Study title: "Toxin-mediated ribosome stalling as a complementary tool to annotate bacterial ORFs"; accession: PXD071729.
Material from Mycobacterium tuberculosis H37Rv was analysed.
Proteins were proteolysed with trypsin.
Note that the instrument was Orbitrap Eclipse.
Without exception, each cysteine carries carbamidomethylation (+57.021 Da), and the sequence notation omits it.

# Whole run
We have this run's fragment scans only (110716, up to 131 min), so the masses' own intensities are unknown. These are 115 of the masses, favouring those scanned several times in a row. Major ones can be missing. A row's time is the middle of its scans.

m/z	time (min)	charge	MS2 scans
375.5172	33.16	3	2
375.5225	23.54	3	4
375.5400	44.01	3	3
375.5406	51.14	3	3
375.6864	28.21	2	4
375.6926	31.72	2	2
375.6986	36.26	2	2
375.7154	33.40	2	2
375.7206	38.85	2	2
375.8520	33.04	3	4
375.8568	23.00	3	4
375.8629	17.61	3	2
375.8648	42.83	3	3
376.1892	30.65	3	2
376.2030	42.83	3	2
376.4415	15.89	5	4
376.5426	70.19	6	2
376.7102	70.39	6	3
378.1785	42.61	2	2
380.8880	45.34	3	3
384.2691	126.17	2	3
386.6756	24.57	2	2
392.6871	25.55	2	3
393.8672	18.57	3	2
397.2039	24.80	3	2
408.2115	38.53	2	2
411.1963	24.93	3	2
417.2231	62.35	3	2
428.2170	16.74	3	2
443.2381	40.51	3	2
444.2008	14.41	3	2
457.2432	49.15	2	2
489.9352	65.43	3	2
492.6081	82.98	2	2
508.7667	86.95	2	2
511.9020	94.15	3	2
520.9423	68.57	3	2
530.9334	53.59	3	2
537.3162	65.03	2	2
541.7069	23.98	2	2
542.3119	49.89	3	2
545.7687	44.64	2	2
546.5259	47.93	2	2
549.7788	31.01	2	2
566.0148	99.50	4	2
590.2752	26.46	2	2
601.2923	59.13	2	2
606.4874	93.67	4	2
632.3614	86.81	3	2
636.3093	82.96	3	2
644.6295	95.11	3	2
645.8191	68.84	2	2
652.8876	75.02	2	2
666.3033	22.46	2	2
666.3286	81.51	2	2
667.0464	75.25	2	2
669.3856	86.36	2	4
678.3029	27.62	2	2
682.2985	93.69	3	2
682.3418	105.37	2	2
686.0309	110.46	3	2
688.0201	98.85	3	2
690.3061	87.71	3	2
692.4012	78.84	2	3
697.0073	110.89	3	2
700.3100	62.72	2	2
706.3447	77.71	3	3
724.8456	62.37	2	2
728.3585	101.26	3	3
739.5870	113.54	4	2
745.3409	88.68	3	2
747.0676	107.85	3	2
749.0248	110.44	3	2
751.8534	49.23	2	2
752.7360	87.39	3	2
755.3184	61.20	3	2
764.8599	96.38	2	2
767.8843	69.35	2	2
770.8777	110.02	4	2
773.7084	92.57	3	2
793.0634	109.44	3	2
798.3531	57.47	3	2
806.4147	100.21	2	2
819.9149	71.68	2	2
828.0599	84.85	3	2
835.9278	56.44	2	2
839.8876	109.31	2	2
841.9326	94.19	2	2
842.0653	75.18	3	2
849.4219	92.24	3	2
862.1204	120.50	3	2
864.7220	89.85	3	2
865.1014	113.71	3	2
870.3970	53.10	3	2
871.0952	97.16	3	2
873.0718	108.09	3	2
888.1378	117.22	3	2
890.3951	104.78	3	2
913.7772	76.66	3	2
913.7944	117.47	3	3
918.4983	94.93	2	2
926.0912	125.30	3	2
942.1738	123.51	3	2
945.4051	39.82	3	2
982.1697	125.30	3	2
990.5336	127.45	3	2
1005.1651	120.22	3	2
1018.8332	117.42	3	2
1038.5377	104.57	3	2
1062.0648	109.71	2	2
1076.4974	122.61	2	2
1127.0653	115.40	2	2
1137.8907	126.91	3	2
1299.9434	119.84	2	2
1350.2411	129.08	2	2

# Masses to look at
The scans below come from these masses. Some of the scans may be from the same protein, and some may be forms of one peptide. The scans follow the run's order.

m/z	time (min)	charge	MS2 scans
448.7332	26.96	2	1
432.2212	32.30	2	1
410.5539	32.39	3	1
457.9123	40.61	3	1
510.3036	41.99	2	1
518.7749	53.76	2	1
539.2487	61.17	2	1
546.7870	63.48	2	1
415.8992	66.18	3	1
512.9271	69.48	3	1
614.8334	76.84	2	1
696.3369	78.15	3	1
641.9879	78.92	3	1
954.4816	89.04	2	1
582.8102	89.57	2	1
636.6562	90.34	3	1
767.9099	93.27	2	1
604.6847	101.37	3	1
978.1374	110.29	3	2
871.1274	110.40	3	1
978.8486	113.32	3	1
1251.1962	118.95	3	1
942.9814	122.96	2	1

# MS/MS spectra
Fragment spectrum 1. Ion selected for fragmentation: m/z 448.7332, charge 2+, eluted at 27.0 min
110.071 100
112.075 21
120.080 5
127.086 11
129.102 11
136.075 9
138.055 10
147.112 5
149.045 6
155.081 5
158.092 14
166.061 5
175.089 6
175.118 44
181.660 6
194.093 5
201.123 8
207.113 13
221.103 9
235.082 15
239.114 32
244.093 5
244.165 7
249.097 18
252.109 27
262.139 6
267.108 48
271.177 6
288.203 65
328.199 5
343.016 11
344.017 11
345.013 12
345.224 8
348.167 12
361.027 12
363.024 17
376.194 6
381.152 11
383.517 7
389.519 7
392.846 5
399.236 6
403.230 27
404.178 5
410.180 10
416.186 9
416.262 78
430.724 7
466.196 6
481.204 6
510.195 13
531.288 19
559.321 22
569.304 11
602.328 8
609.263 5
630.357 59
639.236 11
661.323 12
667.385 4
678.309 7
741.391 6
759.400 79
Assigned peaks: 175.118 [y1+], 288.203 [y2+], 345.224 [y3+], 416.262 [y4+], 531.288 [y5+], 630.357 [y6+], 759.400 [y7+], 267.108 [b2+], 481.204 [b4+], 609.263 [b6+], 158.092 [y1-NH3+], 271.177 [y2-NH3+], 328.199 [y3-NH3+], 399.236 [y4-NH3+], 741.391 [y7-H2O+], 249.097 [b2-H2O+], 348.167 [b3-H2O+], 239.114 [a2+], 244.093 [DAG internal], 110.071 [imm. H]
Potential peptides:
  HEVDAGLR	almost certain
Source protein: DNA polymerase III subunit alpha (dnaE1, P9WNT7)

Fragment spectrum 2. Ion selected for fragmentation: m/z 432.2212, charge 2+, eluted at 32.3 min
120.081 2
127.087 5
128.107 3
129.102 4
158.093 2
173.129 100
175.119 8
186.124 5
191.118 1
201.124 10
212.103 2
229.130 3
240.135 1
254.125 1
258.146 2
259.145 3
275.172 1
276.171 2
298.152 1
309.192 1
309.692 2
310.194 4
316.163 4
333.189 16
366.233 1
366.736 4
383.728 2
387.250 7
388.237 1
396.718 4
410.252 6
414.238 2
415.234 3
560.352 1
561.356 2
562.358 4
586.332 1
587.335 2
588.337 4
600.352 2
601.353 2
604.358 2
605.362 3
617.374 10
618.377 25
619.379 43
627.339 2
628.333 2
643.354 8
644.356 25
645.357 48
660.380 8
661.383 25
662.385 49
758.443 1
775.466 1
Assigned peaks: 175.119 [y1+], 158.093 [y1-NH3+], 191.118 [a2+], 120.081 [imm. F]
Potential peptides:
  FAAAEAAGR	about even
Source protein: Small ribosomal subunit protein bS1 (rpsA, P9WH43), if the peptide is right

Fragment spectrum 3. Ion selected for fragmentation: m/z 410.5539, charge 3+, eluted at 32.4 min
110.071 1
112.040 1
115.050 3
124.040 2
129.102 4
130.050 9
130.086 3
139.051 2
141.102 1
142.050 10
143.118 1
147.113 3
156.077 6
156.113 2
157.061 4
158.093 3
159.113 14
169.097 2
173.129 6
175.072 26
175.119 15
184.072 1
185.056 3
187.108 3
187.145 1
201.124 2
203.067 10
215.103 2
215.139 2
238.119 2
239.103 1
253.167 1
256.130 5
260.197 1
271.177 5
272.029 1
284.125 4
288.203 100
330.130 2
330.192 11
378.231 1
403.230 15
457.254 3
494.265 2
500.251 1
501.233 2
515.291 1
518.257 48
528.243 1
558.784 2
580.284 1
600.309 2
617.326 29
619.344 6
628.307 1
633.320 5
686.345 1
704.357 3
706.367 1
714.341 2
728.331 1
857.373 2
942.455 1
Assigned peaks: 147.113 [y1+], 260.197 [y2+], 494.265 [y9++], 558.784 [y10++], 628.307 [b5+], 129.102 [y1-H2O+], 130.086 [y1-NH3+], 215.139 [a2+], 600.309 [a5+]
Potential peptides:
  LEDRNPTGSIK	highly likely
Source protein: O-phosphoserine sulfhydrylase (cysM, P9WP53)

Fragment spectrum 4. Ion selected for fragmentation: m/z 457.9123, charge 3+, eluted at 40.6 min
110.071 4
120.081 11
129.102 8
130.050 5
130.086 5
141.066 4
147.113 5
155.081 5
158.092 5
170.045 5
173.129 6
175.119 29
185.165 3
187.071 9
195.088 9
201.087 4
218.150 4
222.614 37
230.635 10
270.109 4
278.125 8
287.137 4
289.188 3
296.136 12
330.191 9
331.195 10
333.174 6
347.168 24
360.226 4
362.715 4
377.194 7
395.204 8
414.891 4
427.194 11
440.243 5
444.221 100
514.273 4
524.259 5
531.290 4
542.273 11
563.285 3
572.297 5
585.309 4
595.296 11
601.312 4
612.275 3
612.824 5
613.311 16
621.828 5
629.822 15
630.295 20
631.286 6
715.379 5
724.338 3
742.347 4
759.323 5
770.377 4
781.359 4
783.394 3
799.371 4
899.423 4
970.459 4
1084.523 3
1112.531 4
Assigned peaks: 147.113 [y1+], 218.150 [y2+], 289.188 [y3+], 360.226 [y4+], 601.312 [y11++], 629.822 [y12++], 770.377 [b7+], 542.273 [b10++], 613.311 [b12++], 129.102 [y1-H2O+], 130.086 [y1-NH3+]
Potential peptides:
  LGQDREALEAAAK	highly likely
Source protein: DNA polymerase III subunit alpha (dnaE1, P9WNT7)
Likely also present: GHTVFAEGEPGDR, 3+, precursor 457.88. Ions: 175.119 [y1+], 195.088 [b2+], 296.136 [b3+], 347.168 [y3+], 395.204 [b4+], 444.221 [y4+], 742.347 [b7+], 759.323 [y7+], 799.371 [b8+]

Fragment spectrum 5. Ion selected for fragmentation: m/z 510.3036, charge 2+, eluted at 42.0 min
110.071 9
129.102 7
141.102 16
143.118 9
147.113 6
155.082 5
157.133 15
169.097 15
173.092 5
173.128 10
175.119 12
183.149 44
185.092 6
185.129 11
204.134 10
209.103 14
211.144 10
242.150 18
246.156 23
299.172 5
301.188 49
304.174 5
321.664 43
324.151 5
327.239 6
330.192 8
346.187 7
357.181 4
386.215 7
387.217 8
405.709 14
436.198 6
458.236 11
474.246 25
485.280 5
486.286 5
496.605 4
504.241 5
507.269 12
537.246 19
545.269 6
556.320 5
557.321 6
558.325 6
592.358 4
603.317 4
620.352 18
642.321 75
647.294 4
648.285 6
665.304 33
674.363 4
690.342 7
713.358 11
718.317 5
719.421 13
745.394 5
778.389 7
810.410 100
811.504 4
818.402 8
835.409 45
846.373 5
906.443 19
Assigned peaks: 147.113 [y1+], 204.134 [y2+], 301.188 [y3+], 811.504 [y8+], 209.103 [b2+], 507.269 [b5+], 620.352 [b6+], 719.421 [b7+], 129.102 [y1-H2O+], 304.174 [b3-H2O+], 592.358 [a6+], 110.071 [imm. H]
Potential peptides:
  HAIGQIVPGK	almost certain
Source protein: Small ribosomal subunit protein bS1 (rpsA, P9WH43)

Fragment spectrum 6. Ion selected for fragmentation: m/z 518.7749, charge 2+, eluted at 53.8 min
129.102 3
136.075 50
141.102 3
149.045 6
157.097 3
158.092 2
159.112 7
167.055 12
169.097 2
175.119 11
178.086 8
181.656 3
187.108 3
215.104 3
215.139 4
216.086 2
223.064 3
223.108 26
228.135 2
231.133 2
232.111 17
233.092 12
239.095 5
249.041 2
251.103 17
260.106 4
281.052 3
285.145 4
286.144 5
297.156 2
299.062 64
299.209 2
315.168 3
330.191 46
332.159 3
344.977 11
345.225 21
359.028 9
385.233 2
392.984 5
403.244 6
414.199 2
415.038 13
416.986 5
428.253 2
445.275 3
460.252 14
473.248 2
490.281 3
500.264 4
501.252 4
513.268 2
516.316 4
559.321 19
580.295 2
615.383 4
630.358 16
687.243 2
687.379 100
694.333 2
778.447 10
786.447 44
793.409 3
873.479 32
Assigned peaks: 175.119 [y1+], 345.225 [y3+], 460.252 [y4+], 559.321 [y5+], 630.358 [y6+], 687.379 [y7+], 786.447 [y8+], 873.479 [y9+], 251.103 [b2+], 158.092 [y1-NH3+], 233.092 [b2-H2O+], 332.159 [b3-H2O+], 223.108 [a2+], 129.102 [VG-CO internal], 157.097 [VG internal], 159.112 [SV-CO internal], 169.097 [SV-H2O internal], 187.108 [SV internal], 215.104 [VD internal], 228.135 [VGA internal], 315.168 [SVGA internal], 136.075 [imm. Y]
Potential peptides:
  YSVGAVDAVR	almost certain
Source protein: O-phosphoserine sulfhydrylase (cysM, P9WP53)
Likely also present: CVYVAIGQK, 2+, precursor 519.28. Ions: 260.106 [b2+], 445.275 [y4+], 516.316 [y5+], 615.383 [y6+], 778.447 [y7+]

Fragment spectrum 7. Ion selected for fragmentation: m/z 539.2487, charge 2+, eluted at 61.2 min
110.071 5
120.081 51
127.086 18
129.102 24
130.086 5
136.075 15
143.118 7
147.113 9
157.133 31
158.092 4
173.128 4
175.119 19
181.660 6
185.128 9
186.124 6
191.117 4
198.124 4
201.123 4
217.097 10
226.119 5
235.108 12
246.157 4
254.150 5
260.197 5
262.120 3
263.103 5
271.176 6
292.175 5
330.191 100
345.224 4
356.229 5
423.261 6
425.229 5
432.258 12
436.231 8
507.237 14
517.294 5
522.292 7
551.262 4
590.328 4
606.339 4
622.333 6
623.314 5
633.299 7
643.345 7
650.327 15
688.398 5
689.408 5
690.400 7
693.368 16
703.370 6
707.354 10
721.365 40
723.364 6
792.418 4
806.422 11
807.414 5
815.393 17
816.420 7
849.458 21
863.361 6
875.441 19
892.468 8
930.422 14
Assigned peaks: 147.113 [y1+], 260.197 [y2+], 423.261 [y3+], 643.345 [y5+], 815.393 [y7+], 930.422 [y8+], 263.103 [b2+], 129.102 [y1-H2O+], 130.086 [y1-NH3+], 235.108 [a2+], 120.081 [imm. F], 136.075 [imm. Y]
Potential peptides:
  FDGDGYYLK	almost certain
Source protein: DNA polymerase III subunit alpha (dnaE1, P9WNT7)

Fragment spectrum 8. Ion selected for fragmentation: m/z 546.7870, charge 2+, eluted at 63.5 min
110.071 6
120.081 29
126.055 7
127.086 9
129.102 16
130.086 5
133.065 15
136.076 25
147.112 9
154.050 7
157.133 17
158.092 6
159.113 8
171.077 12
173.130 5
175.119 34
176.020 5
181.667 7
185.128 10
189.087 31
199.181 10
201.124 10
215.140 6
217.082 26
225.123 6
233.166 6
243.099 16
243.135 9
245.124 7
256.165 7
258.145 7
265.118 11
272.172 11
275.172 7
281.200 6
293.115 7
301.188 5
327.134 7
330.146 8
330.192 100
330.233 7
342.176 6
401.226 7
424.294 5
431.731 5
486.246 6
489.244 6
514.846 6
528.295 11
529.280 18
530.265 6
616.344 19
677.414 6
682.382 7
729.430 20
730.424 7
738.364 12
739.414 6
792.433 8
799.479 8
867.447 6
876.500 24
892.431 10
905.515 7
Assigned peaks: 147.112 [y1+], 275.172 [y2+], 616.344 [y5+], 729.430 [y6+], 876.500 [y7+], 217.082 [b2+], 129.102 [y1-H2O+], 130.086 [y1-NH3+], 258.145 [y2-NH3+], 243.135 [y4-NH3++], 189.087 [a2+], 342.176 [LNN internal], 489.244 [FLNN internal], 120.081 [imm. F]
Potential peptides:
  SEFLNNLQK	almost certain
Source protein: Small ribosomal subunit protein bS1 (rpsA, P9WH43)

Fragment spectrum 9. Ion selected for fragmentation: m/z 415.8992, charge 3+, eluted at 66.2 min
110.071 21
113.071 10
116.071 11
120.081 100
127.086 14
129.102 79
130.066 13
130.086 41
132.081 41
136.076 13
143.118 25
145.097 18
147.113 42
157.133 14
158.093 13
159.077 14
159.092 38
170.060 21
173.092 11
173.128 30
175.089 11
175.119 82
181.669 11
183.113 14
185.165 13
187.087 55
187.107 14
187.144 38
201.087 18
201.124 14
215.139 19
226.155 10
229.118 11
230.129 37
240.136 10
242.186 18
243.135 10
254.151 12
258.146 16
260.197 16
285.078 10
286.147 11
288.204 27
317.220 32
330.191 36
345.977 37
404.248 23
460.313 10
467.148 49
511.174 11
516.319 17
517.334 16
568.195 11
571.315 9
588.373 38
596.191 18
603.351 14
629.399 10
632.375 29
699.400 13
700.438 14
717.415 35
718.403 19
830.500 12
Assigned peaks: 147.113 [y1+], 404.248 [y3+], 517.334 [y4+], 588.373 [y5+], 717.415 [y6+], 830.500 [y7+], 330.191 [y9+++], 129.102 [y1-H2O+], 130.086 [y1-NH3+], 258.146 [y2-H2O+], 130.066 [y2-NH3++], 699.400 [y6-H2O+], 230.129 [a2+], 159.092 [imm. W]
Potential peptides:
  AWGTIEALKEK	almost certain
Source protein: Small ribosomal subunit protein bS1 (rpsA, P9WH43)

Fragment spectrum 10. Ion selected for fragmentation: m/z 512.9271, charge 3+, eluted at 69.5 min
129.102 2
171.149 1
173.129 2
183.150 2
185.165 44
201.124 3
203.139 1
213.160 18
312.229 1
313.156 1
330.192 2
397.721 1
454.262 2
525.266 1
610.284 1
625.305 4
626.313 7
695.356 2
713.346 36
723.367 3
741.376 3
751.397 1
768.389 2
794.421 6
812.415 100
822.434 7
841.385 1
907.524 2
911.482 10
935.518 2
Assigned peaks: 625.305 [y5+], 313.156 [y5++], 841.385 [y7+], 201.124 [a2+]
Potential peptides:
  DIPLSGITDPSHER	about even
Source protein: DNA polymerase III subunit alpha (dnaE1, P9WNT7), if the peptide is right

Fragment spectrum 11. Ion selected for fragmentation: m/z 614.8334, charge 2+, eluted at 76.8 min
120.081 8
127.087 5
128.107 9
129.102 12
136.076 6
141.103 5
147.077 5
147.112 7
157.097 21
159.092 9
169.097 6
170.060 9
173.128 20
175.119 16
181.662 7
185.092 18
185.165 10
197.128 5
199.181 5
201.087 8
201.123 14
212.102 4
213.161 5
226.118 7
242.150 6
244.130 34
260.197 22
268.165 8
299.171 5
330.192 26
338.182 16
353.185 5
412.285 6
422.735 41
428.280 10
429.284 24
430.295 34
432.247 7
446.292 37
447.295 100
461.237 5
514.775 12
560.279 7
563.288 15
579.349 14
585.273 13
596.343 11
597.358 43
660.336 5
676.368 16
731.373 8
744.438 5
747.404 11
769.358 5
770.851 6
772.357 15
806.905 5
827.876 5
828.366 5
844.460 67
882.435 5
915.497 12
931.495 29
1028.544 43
Assigned peaks: 147.112 [y1+], 260.197 [y2+], 432.247 [y4+], 563.288 [y5+], 676.368 [y6+], 747.404 [y7+], 844.460 [y8+], 422.735 [y8++], 931.495 [y9+], 1028.544 [y10+], 514.775 [y10++], 201.123 [b2+], 129.102 [y1-H2O+], 173.128 [a2+], 353.185 [PSPA internal], 585.273 [PALMGD internal]
Potential peptides:
  VTPSPALMGDLK	almost certain
Source protein: DNA polymerase III subunit alpha (dnaE1, P9WNT7)

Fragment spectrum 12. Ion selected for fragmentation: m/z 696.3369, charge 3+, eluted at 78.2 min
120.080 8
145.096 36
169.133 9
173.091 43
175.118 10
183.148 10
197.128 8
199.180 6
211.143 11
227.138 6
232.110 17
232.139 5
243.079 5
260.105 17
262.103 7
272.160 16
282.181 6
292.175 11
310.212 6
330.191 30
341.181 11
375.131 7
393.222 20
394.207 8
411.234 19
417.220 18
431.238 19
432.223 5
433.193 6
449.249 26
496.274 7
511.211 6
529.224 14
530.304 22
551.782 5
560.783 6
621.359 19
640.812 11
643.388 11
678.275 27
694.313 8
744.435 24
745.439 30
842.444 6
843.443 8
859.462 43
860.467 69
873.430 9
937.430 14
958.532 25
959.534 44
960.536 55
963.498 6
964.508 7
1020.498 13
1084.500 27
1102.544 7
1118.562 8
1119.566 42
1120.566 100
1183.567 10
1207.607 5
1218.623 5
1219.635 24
Assigned peaks: no assignments
Potential peptides: no confident match

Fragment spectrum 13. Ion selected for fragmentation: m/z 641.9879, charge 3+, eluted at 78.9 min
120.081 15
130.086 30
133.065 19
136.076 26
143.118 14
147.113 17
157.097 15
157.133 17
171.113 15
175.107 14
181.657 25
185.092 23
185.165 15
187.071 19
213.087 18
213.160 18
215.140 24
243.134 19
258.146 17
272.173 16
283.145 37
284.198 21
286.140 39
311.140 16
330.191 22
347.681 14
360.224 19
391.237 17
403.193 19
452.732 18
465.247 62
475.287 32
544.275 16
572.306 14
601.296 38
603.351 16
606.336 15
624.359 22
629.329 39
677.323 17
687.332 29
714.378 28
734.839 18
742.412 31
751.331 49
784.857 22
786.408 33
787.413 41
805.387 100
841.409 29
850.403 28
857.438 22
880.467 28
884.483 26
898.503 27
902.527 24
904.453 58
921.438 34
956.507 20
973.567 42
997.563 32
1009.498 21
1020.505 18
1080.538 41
Assigned peaks: 147.113 [y1+], 751.331 [y7+], 850.403 [y8+], 921.438 [y9+], 1020.505 [y10+], 465.247 [b4+], 677.323 [b6+], 805.387 [b7+], 403.193 [b7++], 904.453 [b8+], 452.732 [b8++], 130.086 [y1-NH3+], 687.332 [y7-CH4SO+], 857.438 [y9-CH4SO+], 956.507 [y10-CH4SO+]
Potential peptides:
  HVEVPDQVVAVGDDAM[+15.9949]VK	highly likely
Source protein: Small ribosomal subunit protein bS1 (rpsA, P9WH43)

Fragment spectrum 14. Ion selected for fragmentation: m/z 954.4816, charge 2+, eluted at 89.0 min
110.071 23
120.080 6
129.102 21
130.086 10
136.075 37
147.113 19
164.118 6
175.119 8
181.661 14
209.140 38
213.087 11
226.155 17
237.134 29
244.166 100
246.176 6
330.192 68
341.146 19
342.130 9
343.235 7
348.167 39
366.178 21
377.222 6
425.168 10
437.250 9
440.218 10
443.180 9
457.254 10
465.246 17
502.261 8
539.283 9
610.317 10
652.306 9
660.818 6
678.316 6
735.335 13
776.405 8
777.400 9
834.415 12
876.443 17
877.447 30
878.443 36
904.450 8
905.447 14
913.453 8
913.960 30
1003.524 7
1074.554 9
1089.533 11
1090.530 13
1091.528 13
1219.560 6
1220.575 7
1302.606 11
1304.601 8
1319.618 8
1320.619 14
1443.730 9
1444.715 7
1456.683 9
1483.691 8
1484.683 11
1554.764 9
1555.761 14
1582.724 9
Against scan 13, this peptide measures about 15.99 Da lighter. Recurring here: scan 13's b4+, b8+ and y1+. Shifted by that mass: scan 13's y7+ to 735.335, y8+ to 834.415, y9+ to 905.447.
Assigned peaks: 147.113 [y1+], 246.176 [y2+], 377.222 [y3+], 678.316 [y6+], 735.335 [y7+], 834.415 [y8+], 905.447 [y9+], 1443.730 [y14+], 237.134 [b2+], 366.178 [b3+], 465.246 [b4+], 904.450 [b8+], 1003.524 [b9+], 502.261 [b9++], 1074.554 [b10+], 129.102 [y1-H2O+], 130.086 [y1-NH3+], 877.447 [y17-NH3++], 348.167 [b3-H2O+], 209.140 [a2+], 437.250 [a4+], 341.146 [PDQ internal], 440.218 [VPDQ internal], 539.283 [PDQVV internal], 610.317 [PDQVVA internal], 110.071 [imm. H]
Potential peptides:
  HVEVPDQVVAVGDDAMVK	almost certain
Source protein: Small ribosomal subunit protein bS1 (rpsA, P9WH43)

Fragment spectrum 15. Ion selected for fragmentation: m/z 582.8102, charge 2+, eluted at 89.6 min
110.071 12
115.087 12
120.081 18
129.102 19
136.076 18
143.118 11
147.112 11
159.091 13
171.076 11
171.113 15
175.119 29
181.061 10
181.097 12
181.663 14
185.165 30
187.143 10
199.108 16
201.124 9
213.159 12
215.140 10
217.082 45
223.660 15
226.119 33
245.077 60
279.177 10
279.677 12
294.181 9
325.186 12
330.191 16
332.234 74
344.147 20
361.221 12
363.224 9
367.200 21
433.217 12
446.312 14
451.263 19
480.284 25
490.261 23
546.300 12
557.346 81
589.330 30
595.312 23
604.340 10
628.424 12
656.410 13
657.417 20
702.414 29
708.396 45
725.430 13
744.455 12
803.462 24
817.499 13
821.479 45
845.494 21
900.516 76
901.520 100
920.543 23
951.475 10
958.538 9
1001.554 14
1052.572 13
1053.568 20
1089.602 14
Assigned peaks: 147.112 [y1+], 367.200 [y3+], 480.284 [y4+], 595.312 [y5+], 708.396 [y6+], 821.479 [y7+], 920.543 [y8+], 245.077 [b2+], 344.147 [b3+], 129.102 [y1-H2O+], 803.462 [y7-H2O+], 217.082 [a2+], 136.076 [imm. Y]
Potential peptides:
  DEVLLDIGYK	almost certain
Source protein: Small ribosomal subunit protein bS1 (rpsA, P9WH43)

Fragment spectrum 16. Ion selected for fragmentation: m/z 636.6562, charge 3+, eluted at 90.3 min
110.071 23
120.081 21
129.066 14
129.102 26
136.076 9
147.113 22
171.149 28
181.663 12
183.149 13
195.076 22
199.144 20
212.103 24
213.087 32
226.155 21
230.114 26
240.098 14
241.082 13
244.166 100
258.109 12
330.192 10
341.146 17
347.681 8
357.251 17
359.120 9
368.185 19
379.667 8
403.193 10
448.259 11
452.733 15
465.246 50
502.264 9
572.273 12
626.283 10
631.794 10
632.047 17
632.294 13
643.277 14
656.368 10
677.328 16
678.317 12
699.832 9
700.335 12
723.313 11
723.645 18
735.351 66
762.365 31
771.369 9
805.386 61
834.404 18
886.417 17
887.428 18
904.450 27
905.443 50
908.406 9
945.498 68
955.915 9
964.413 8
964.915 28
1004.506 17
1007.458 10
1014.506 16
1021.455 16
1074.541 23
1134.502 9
The same neutral mass as scan 14, in a different charge state. Recurring here: scan 14's b4+, b8+, b9++, b10+, y1+, y6+, y8+ and y9+.
Assigned peaks: 147.113 [y1+], 448.259 [y4+], 678.317 [y6+], 834.404 [y8+], 905.443 [y9+], 1004.506 [y10+], 465.246 [b4+], 677.328 [b6+], 805.386 [b7+], 403.193 [b7++], 904.450 [b8+], 452.733 [b8++], 502.264 [b9++], 1074.541 [b10+], 129.102 [y1-H2O+], 887.428 [b8-NH3+], 341.146 [PDQ internal], 359.120 [GDDA internal], 110.071 [imm. H]
Potential peptides:
  HVEVPDQVVAVGDDAMVK	almost certain
Source protein: Small ribosomal subunit protein bS1 (rpsA, P9WH43)

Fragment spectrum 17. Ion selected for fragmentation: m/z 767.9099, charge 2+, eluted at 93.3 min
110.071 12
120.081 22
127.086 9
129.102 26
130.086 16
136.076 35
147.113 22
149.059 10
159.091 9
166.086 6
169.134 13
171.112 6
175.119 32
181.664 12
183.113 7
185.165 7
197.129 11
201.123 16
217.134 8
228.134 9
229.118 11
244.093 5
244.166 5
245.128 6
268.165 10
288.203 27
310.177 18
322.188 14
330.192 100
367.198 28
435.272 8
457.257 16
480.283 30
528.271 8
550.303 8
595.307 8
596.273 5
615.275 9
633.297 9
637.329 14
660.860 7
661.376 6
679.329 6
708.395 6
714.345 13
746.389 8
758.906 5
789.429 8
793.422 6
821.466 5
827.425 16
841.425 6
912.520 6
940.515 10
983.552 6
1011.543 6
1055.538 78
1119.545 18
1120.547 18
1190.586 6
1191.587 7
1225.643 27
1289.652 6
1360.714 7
Compared with scan 15, this peptide measures about 370.20 Da heavier. The peaks in common include that scan's y1+, y3+, y4+, y5+, y6+ and y7+. Moved by the same mass: that scan's b2+ to 615.275 (b5+ here), b3+ to 714.345 (b6+ here).
Assigned peaks: 147.113 [y1+], 310.177 [y2+], 367.198 [y3+], 480.283 [y4+], 595.307 [y5+], 708.395 [y6+], 821.466 [y7+], 660.860 [y11++], 615.275 [b5+], 714.345 [b6+], 827.425 [b7+], 940.515 [b8+], 1055.538 [b9+], 528.271 [b9++], 1225.643 [b11+], 129.102 [y1-H2O+], 130.086 [y1-NH3+], 912.520 [a8+], 758.906 [prec-H2O++], 136.076 [imm. Y]
Potential peptides:
  VDRDEVLLDIGYK	almost certain
Source protein: Small ribosomal subunit protein bS1 (rpsA, P9WH43)

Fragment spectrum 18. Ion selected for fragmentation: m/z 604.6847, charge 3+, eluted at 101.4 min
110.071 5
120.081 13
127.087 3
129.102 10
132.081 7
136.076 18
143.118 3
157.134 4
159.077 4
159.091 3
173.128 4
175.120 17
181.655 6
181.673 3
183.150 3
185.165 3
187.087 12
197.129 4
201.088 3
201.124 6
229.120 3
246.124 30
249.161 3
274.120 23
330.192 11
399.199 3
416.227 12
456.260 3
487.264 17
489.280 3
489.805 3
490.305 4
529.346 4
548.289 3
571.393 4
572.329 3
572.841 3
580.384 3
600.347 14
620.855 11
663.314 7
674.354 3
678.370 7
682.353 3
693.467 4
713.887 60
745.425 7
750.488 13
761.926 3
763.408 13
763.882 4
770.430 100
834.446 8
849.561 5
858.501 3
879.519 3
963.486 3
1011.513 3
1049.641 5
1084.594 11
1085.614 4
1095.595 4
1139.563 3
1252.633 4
Assigned peaks: 175.120 [y1+], 416.227 [y4+], 487.264 [y5+], 600.347 [y6+], 763.408 [y7+], 834.446 [y8+], 963.486 [y9+], 580.384 [b6+], 693.467 [b7+], 750.488 [b8+], 849.561 [b9+], 489.805 [b10++], 1049.641 [b11+], 399.199 [y4-NH3+], 136.076 [imm. Y], 490.305 [b10++ M+1]
Potential peptides:
  AGIKPIIGVEAYIAPGSR	almost certain
Source protein: DNA polymerase III subunit alpha (dnaE1, P9WNT7)

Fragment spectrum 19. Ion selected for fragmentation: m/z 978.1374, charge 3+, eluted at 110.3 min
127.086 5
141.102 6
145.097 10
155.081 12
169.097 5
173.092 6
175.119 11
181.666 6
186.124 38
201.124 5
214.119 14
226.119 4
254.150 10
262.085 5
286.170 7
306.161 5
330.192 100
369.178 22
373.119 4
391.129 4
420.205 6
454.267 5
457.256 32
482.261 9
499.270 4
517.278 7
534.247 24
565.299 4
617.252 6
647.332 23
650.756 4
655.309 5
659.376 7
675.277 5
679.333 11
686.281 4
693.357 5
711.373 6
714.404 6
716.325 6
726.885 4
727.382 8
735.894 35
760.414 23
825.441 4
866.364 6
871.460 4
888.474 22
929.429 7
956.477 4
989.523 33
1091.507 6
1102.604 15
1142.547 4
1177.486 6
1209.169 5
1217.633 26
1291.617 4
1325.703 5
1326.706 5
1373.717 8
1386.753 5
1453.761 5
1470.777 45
Assigned peaks: 175.119 [y1+], 1091.507 [y9+], 1291.617 [y11+], 1142.547 [b10+]
Potential peptides:
  HIDHPSEVVQVGDEVTVEVLDVDMDR	about even
Source protein: Small ribosomal subunit protein bS1 (rpsA, P9WH43), if the peptide is right

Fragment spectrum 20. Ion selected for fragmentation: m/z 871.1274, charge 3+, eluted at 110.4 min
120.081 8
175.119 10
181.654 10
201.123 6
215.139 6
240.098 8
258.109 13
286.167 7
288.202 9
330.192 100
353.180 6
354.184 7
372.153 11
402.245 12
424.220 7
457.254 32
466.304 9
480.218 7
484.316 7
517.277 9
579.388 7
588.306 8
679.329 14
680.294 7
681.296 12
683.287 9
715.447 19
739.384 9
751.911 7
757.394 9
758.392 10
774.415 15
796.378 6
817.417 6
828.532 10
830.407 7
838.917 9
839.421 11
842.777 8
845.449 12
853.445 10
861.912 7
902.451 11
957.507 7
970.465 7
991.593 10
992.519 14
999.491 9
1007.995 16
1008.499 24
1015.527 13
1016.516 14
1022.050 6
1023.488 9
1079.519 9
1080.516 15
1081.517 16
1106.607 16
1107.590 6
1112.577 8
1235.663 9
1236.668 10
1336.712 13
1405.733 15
Assigned peaks: 175.119 [y1+], 288.202 [y2+], 588.306 [y5+], 774.415 [y7+], 845.449 [y8+], 992.519 [y9+], 853.445 [y16++], 1007.995 [y19++], 484.316 [b5+], 757.394 [y7-NH3+], 999.491 [y19-NH3++], 466.304 [b5-H2O+], 579.388 [b6-H2O+], 120.081 [imm. F], 1008.499 [y19++ M+1]
Potential peptides:
  LGITVLPPDVNESGLNFASVGQDIR	highly likely
Source protein: DNA polymerase III subunit alpha (dnaE1, P9WNT7)
Likely also present: M[+15.9949]PCTEDYLSLILNR, 2+, precursor 870.92. Ions: 402.245 [y3+], 715.447 [y6+], 828.532 [y7+], 991.593 [y8+], 1235.663 [y10+], 1336.712 [y11+]

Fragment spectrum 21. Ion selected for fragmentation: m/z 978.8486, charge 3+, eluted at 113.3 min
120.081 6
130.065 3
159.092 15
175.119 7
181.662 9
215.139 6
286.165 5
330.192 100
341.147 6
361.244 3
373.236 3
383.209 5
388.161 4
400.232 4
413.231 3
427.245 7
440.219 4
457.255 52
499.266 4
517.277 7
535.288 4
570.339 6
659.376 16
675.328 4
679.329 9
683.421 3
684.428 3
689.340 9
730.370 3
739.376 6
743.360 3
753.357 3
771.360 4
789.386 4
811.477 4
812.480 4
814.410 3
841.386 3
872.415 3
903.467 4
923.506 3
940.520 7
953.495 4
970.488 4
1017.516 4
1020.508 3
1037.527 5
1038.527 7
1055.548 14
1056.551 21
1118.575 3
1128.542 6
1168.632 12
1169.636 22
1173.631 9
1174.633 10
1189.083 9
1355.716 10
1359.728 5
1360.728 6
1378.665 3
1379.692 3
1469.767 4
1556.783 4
Assigned peaks: 361.244 [y3+], 1173.631 [y11+], 1359.728 [y13+], 1056.551 [y20++], 1037.527 [b9+], 689.340 [b12++], 940.520 [y18-H2O++], 1020.508 [b9-NH3+], 730.370 [b13-NH3++], 215.139 [a2+], 1174.633 [y11+ M+1], 1360.728 [y13+ M+1]
Potential peptides:
  ELSIKHDVDPNEVVSVGDEVEALVLTK	about even
Source protein: Small ribosomal subunit protein bS1 (rpsA, P9WH43), if the peptide is right

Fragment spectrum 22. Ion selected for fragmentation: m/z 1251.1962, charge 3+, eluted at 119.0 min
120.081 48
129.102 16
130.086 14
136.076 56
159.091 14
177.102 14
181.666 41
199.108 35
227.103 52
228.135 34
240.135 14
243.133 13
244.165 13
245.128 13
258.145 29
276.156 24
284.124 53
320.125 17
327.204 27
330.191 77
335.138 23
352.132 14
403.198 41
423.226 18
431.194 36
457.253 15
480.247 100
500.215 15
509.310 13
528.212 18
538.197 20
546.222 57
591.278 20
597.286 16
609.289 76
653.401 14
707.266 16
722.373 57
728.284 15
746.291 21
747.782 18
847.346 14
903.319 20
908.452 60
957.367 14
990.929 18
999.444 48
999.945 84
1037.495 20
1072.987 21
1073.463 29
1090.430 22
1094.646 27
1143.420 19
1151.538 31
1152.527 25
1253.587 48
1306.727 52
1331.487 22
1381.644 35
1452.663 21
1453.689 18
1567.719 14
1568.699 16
Assigned peaks: 276.156 [y2+], 423.226 [y3+], 480.247 [y4+], 609.289 [y5+], 722.373 [y6+], 908.452 [y7+], 1037.495 [y8+], 1151.538 [y9+], 1452.663 [y12+], 999.444 [y17++], 1072.987 [y18++], 352.132 [b3+], 538.197 [b5+], 903.319 [b8+], 1331.487 [b12+], 129.102 [y1-H2O+], 130.086 [y1-NH3+], 258.145 [y2-H2O+], 591.278 [y5-H2O+], 990.929 [y17-NH3++], 199.108 [PE-CO internal], 227.103 [PE internal], 243.133 [LE internal], 245.128 [FP internal], 284.124 [PEG internal], 320.125 [GFD internal], 335.138 [GNY internal], 431.194 [FPEG internal], 546.222 [PEGFD internal], 120.081 [imm. F], 136.076 [imm. Y], 159.091 [imm. W], 999.945 [y17++ M+1]
Potential peptides:
  YGMADSYDEQGNYIFPEGFDAETNEWLEGFEK	almost certain
Source protein: Small ribosomal subunit protein bS1 (rpsA, P9WH43)

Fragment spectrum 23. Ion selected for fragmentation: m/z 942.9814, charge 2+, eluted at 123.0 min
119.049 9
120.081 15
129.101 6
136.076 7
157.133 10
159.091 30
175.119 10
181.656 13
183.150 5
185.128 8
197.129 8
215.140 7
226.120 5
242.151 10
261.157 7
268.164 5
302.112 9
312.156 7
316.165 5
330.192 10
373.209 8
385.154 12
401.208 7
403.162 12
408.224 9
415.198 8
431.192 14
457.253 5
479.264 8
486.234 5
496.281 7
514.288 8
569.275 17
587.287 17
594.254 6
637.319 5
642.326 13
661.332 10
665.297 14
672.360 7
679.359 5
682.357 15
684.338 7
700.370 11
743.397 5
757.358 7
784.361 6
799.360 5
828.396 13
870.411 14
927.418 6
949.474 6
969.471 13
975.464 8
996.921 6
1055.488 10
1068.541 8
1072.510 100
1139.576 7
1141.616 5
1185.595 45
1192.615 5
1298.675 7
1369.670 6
Assigned peaks: 261.157 [y2+], 408.224 [y3+], 479.264 [y4+], 642.326 [y5+], 757.358 [y6+], 828.396 [y7+], 975.464 [y8+], 1072.510 [y9+], 1185.595 [y10+], 1298.675 [y11+], 185.128 [b2+], 486.234 [b4+], 587.287 [b5+], 700.370 [b6+], 129.101 [y1-H2O+], 1055.488 [y9-NH3+], 569.275 [b5-H2O+], 682.357 [b6-H2O+], 157.133 [a2+], 197.129 [TI-H2O internal], 215.140 [TI internal], 302.112 [WD internal], 316.165 [PFA internal], 385.154 [WDT-H2O internal], 403.162 [WDT internal], 415.198 [LWD internal], 431.192 [PFAD internal], 594.254 [PFADY internal], 665.297 [PFADYA internal], 120.081 [imm. F], 136.076 [imm. Y], 159.091 [imm. W]
Potential peptides:
  ALWDTILPFADYAFNK	almost certain
Source protein: DNA polymerase III subunit alpha (dnaE1, P9WNT7)

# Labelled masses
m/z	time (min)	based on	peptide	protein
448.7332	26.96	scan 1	HEVDAGLR	dnaE1
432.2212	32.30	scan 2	FAAAEAAGR (uncertain)	rpsA, if the peptide is right
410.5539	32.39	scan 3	LEDRNPTGSIK	cysM
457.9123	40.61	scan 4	LGQDREALEAAAK	dnaE1
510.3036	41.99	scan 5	HAIGQIVPGK	rpsA
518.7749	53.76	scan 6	YSVGAVDAVR	cysM
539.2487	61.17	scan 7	FDGDGYYLK	dnaE1
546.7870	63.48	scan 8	SEFLNNLQK	rpsA
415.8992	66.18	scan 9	AWGTIEALKEK	rpsA
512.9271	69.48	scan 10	DIPLSGITDPSHER (uncertain)	dnaE1, if the peptide is right
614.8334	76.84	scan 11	VTPSPALMGDLK	dnaE1
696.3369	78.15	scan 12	unknown	-
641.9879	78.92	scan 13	HVEVPDQVVAVGDDAM[+15.9949]VK	rpsA
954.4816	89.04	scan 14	HVEVPDQVVAVGDDAMVK	rpsA
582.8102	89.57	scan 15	DEVLLDIGYK	rpsA
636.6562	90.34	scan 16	HVEVPDQVVAVGDDAMVK	rpsA
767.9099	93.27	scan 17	VDRDEVLLDIGYK	rpsA
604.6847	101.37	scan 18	AGIKPIIGVEAYIAPGSR	dnaE1
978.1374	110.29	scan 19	HIDHPSEVVQVGDEVTVEVLDVDMDR (uncertain)	rpsA, if the peptide is right
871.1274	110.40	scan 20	LGITVLPPDVNESGLNFASVGQDIR	dnaE1
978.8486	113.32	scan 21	ELSIKHDVDPNEVVSVGDEVEALVLTK (uncertain)	rpsA, if the peptide is right
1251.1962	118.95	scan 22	YGMADSYDEQGNYIFPEGFDAETNEWLEGFEK	rpsA
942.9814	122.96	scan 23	ALWDTILPFADYAFNK	dnaE1

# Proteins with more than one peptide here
- Scans 1, 4, 7, 11, 18, 20 and 23: 7 peptides of DNA polymerase III subunit alpha (dnaE1, P9WNT7). These scans cover residues 64-81, 169-181, 258-266, 323-330, 770-785, 834-858 and 1163-1174 of its 1184 residues. Scan 10 may belong here too.
- Scans 3 and 6: 2 peptides of O-phosphoserine sulfhydrylase (cysM, P9WP53). These scans cover residues 41-51 and 240-249 of its 323 residues.
- Scans 5, 8, 9, 13, 14, 15, 16, 17 and 22: 7 peptides of Small ribosomal subunit protein bS1 (rpsA, P9WH43). These scans cover residues 46-58, 112-122, 200-208, 291-300, 330-347 and 378-409 of its 481 residues. Scans 2, 19 and 21 may belong here too.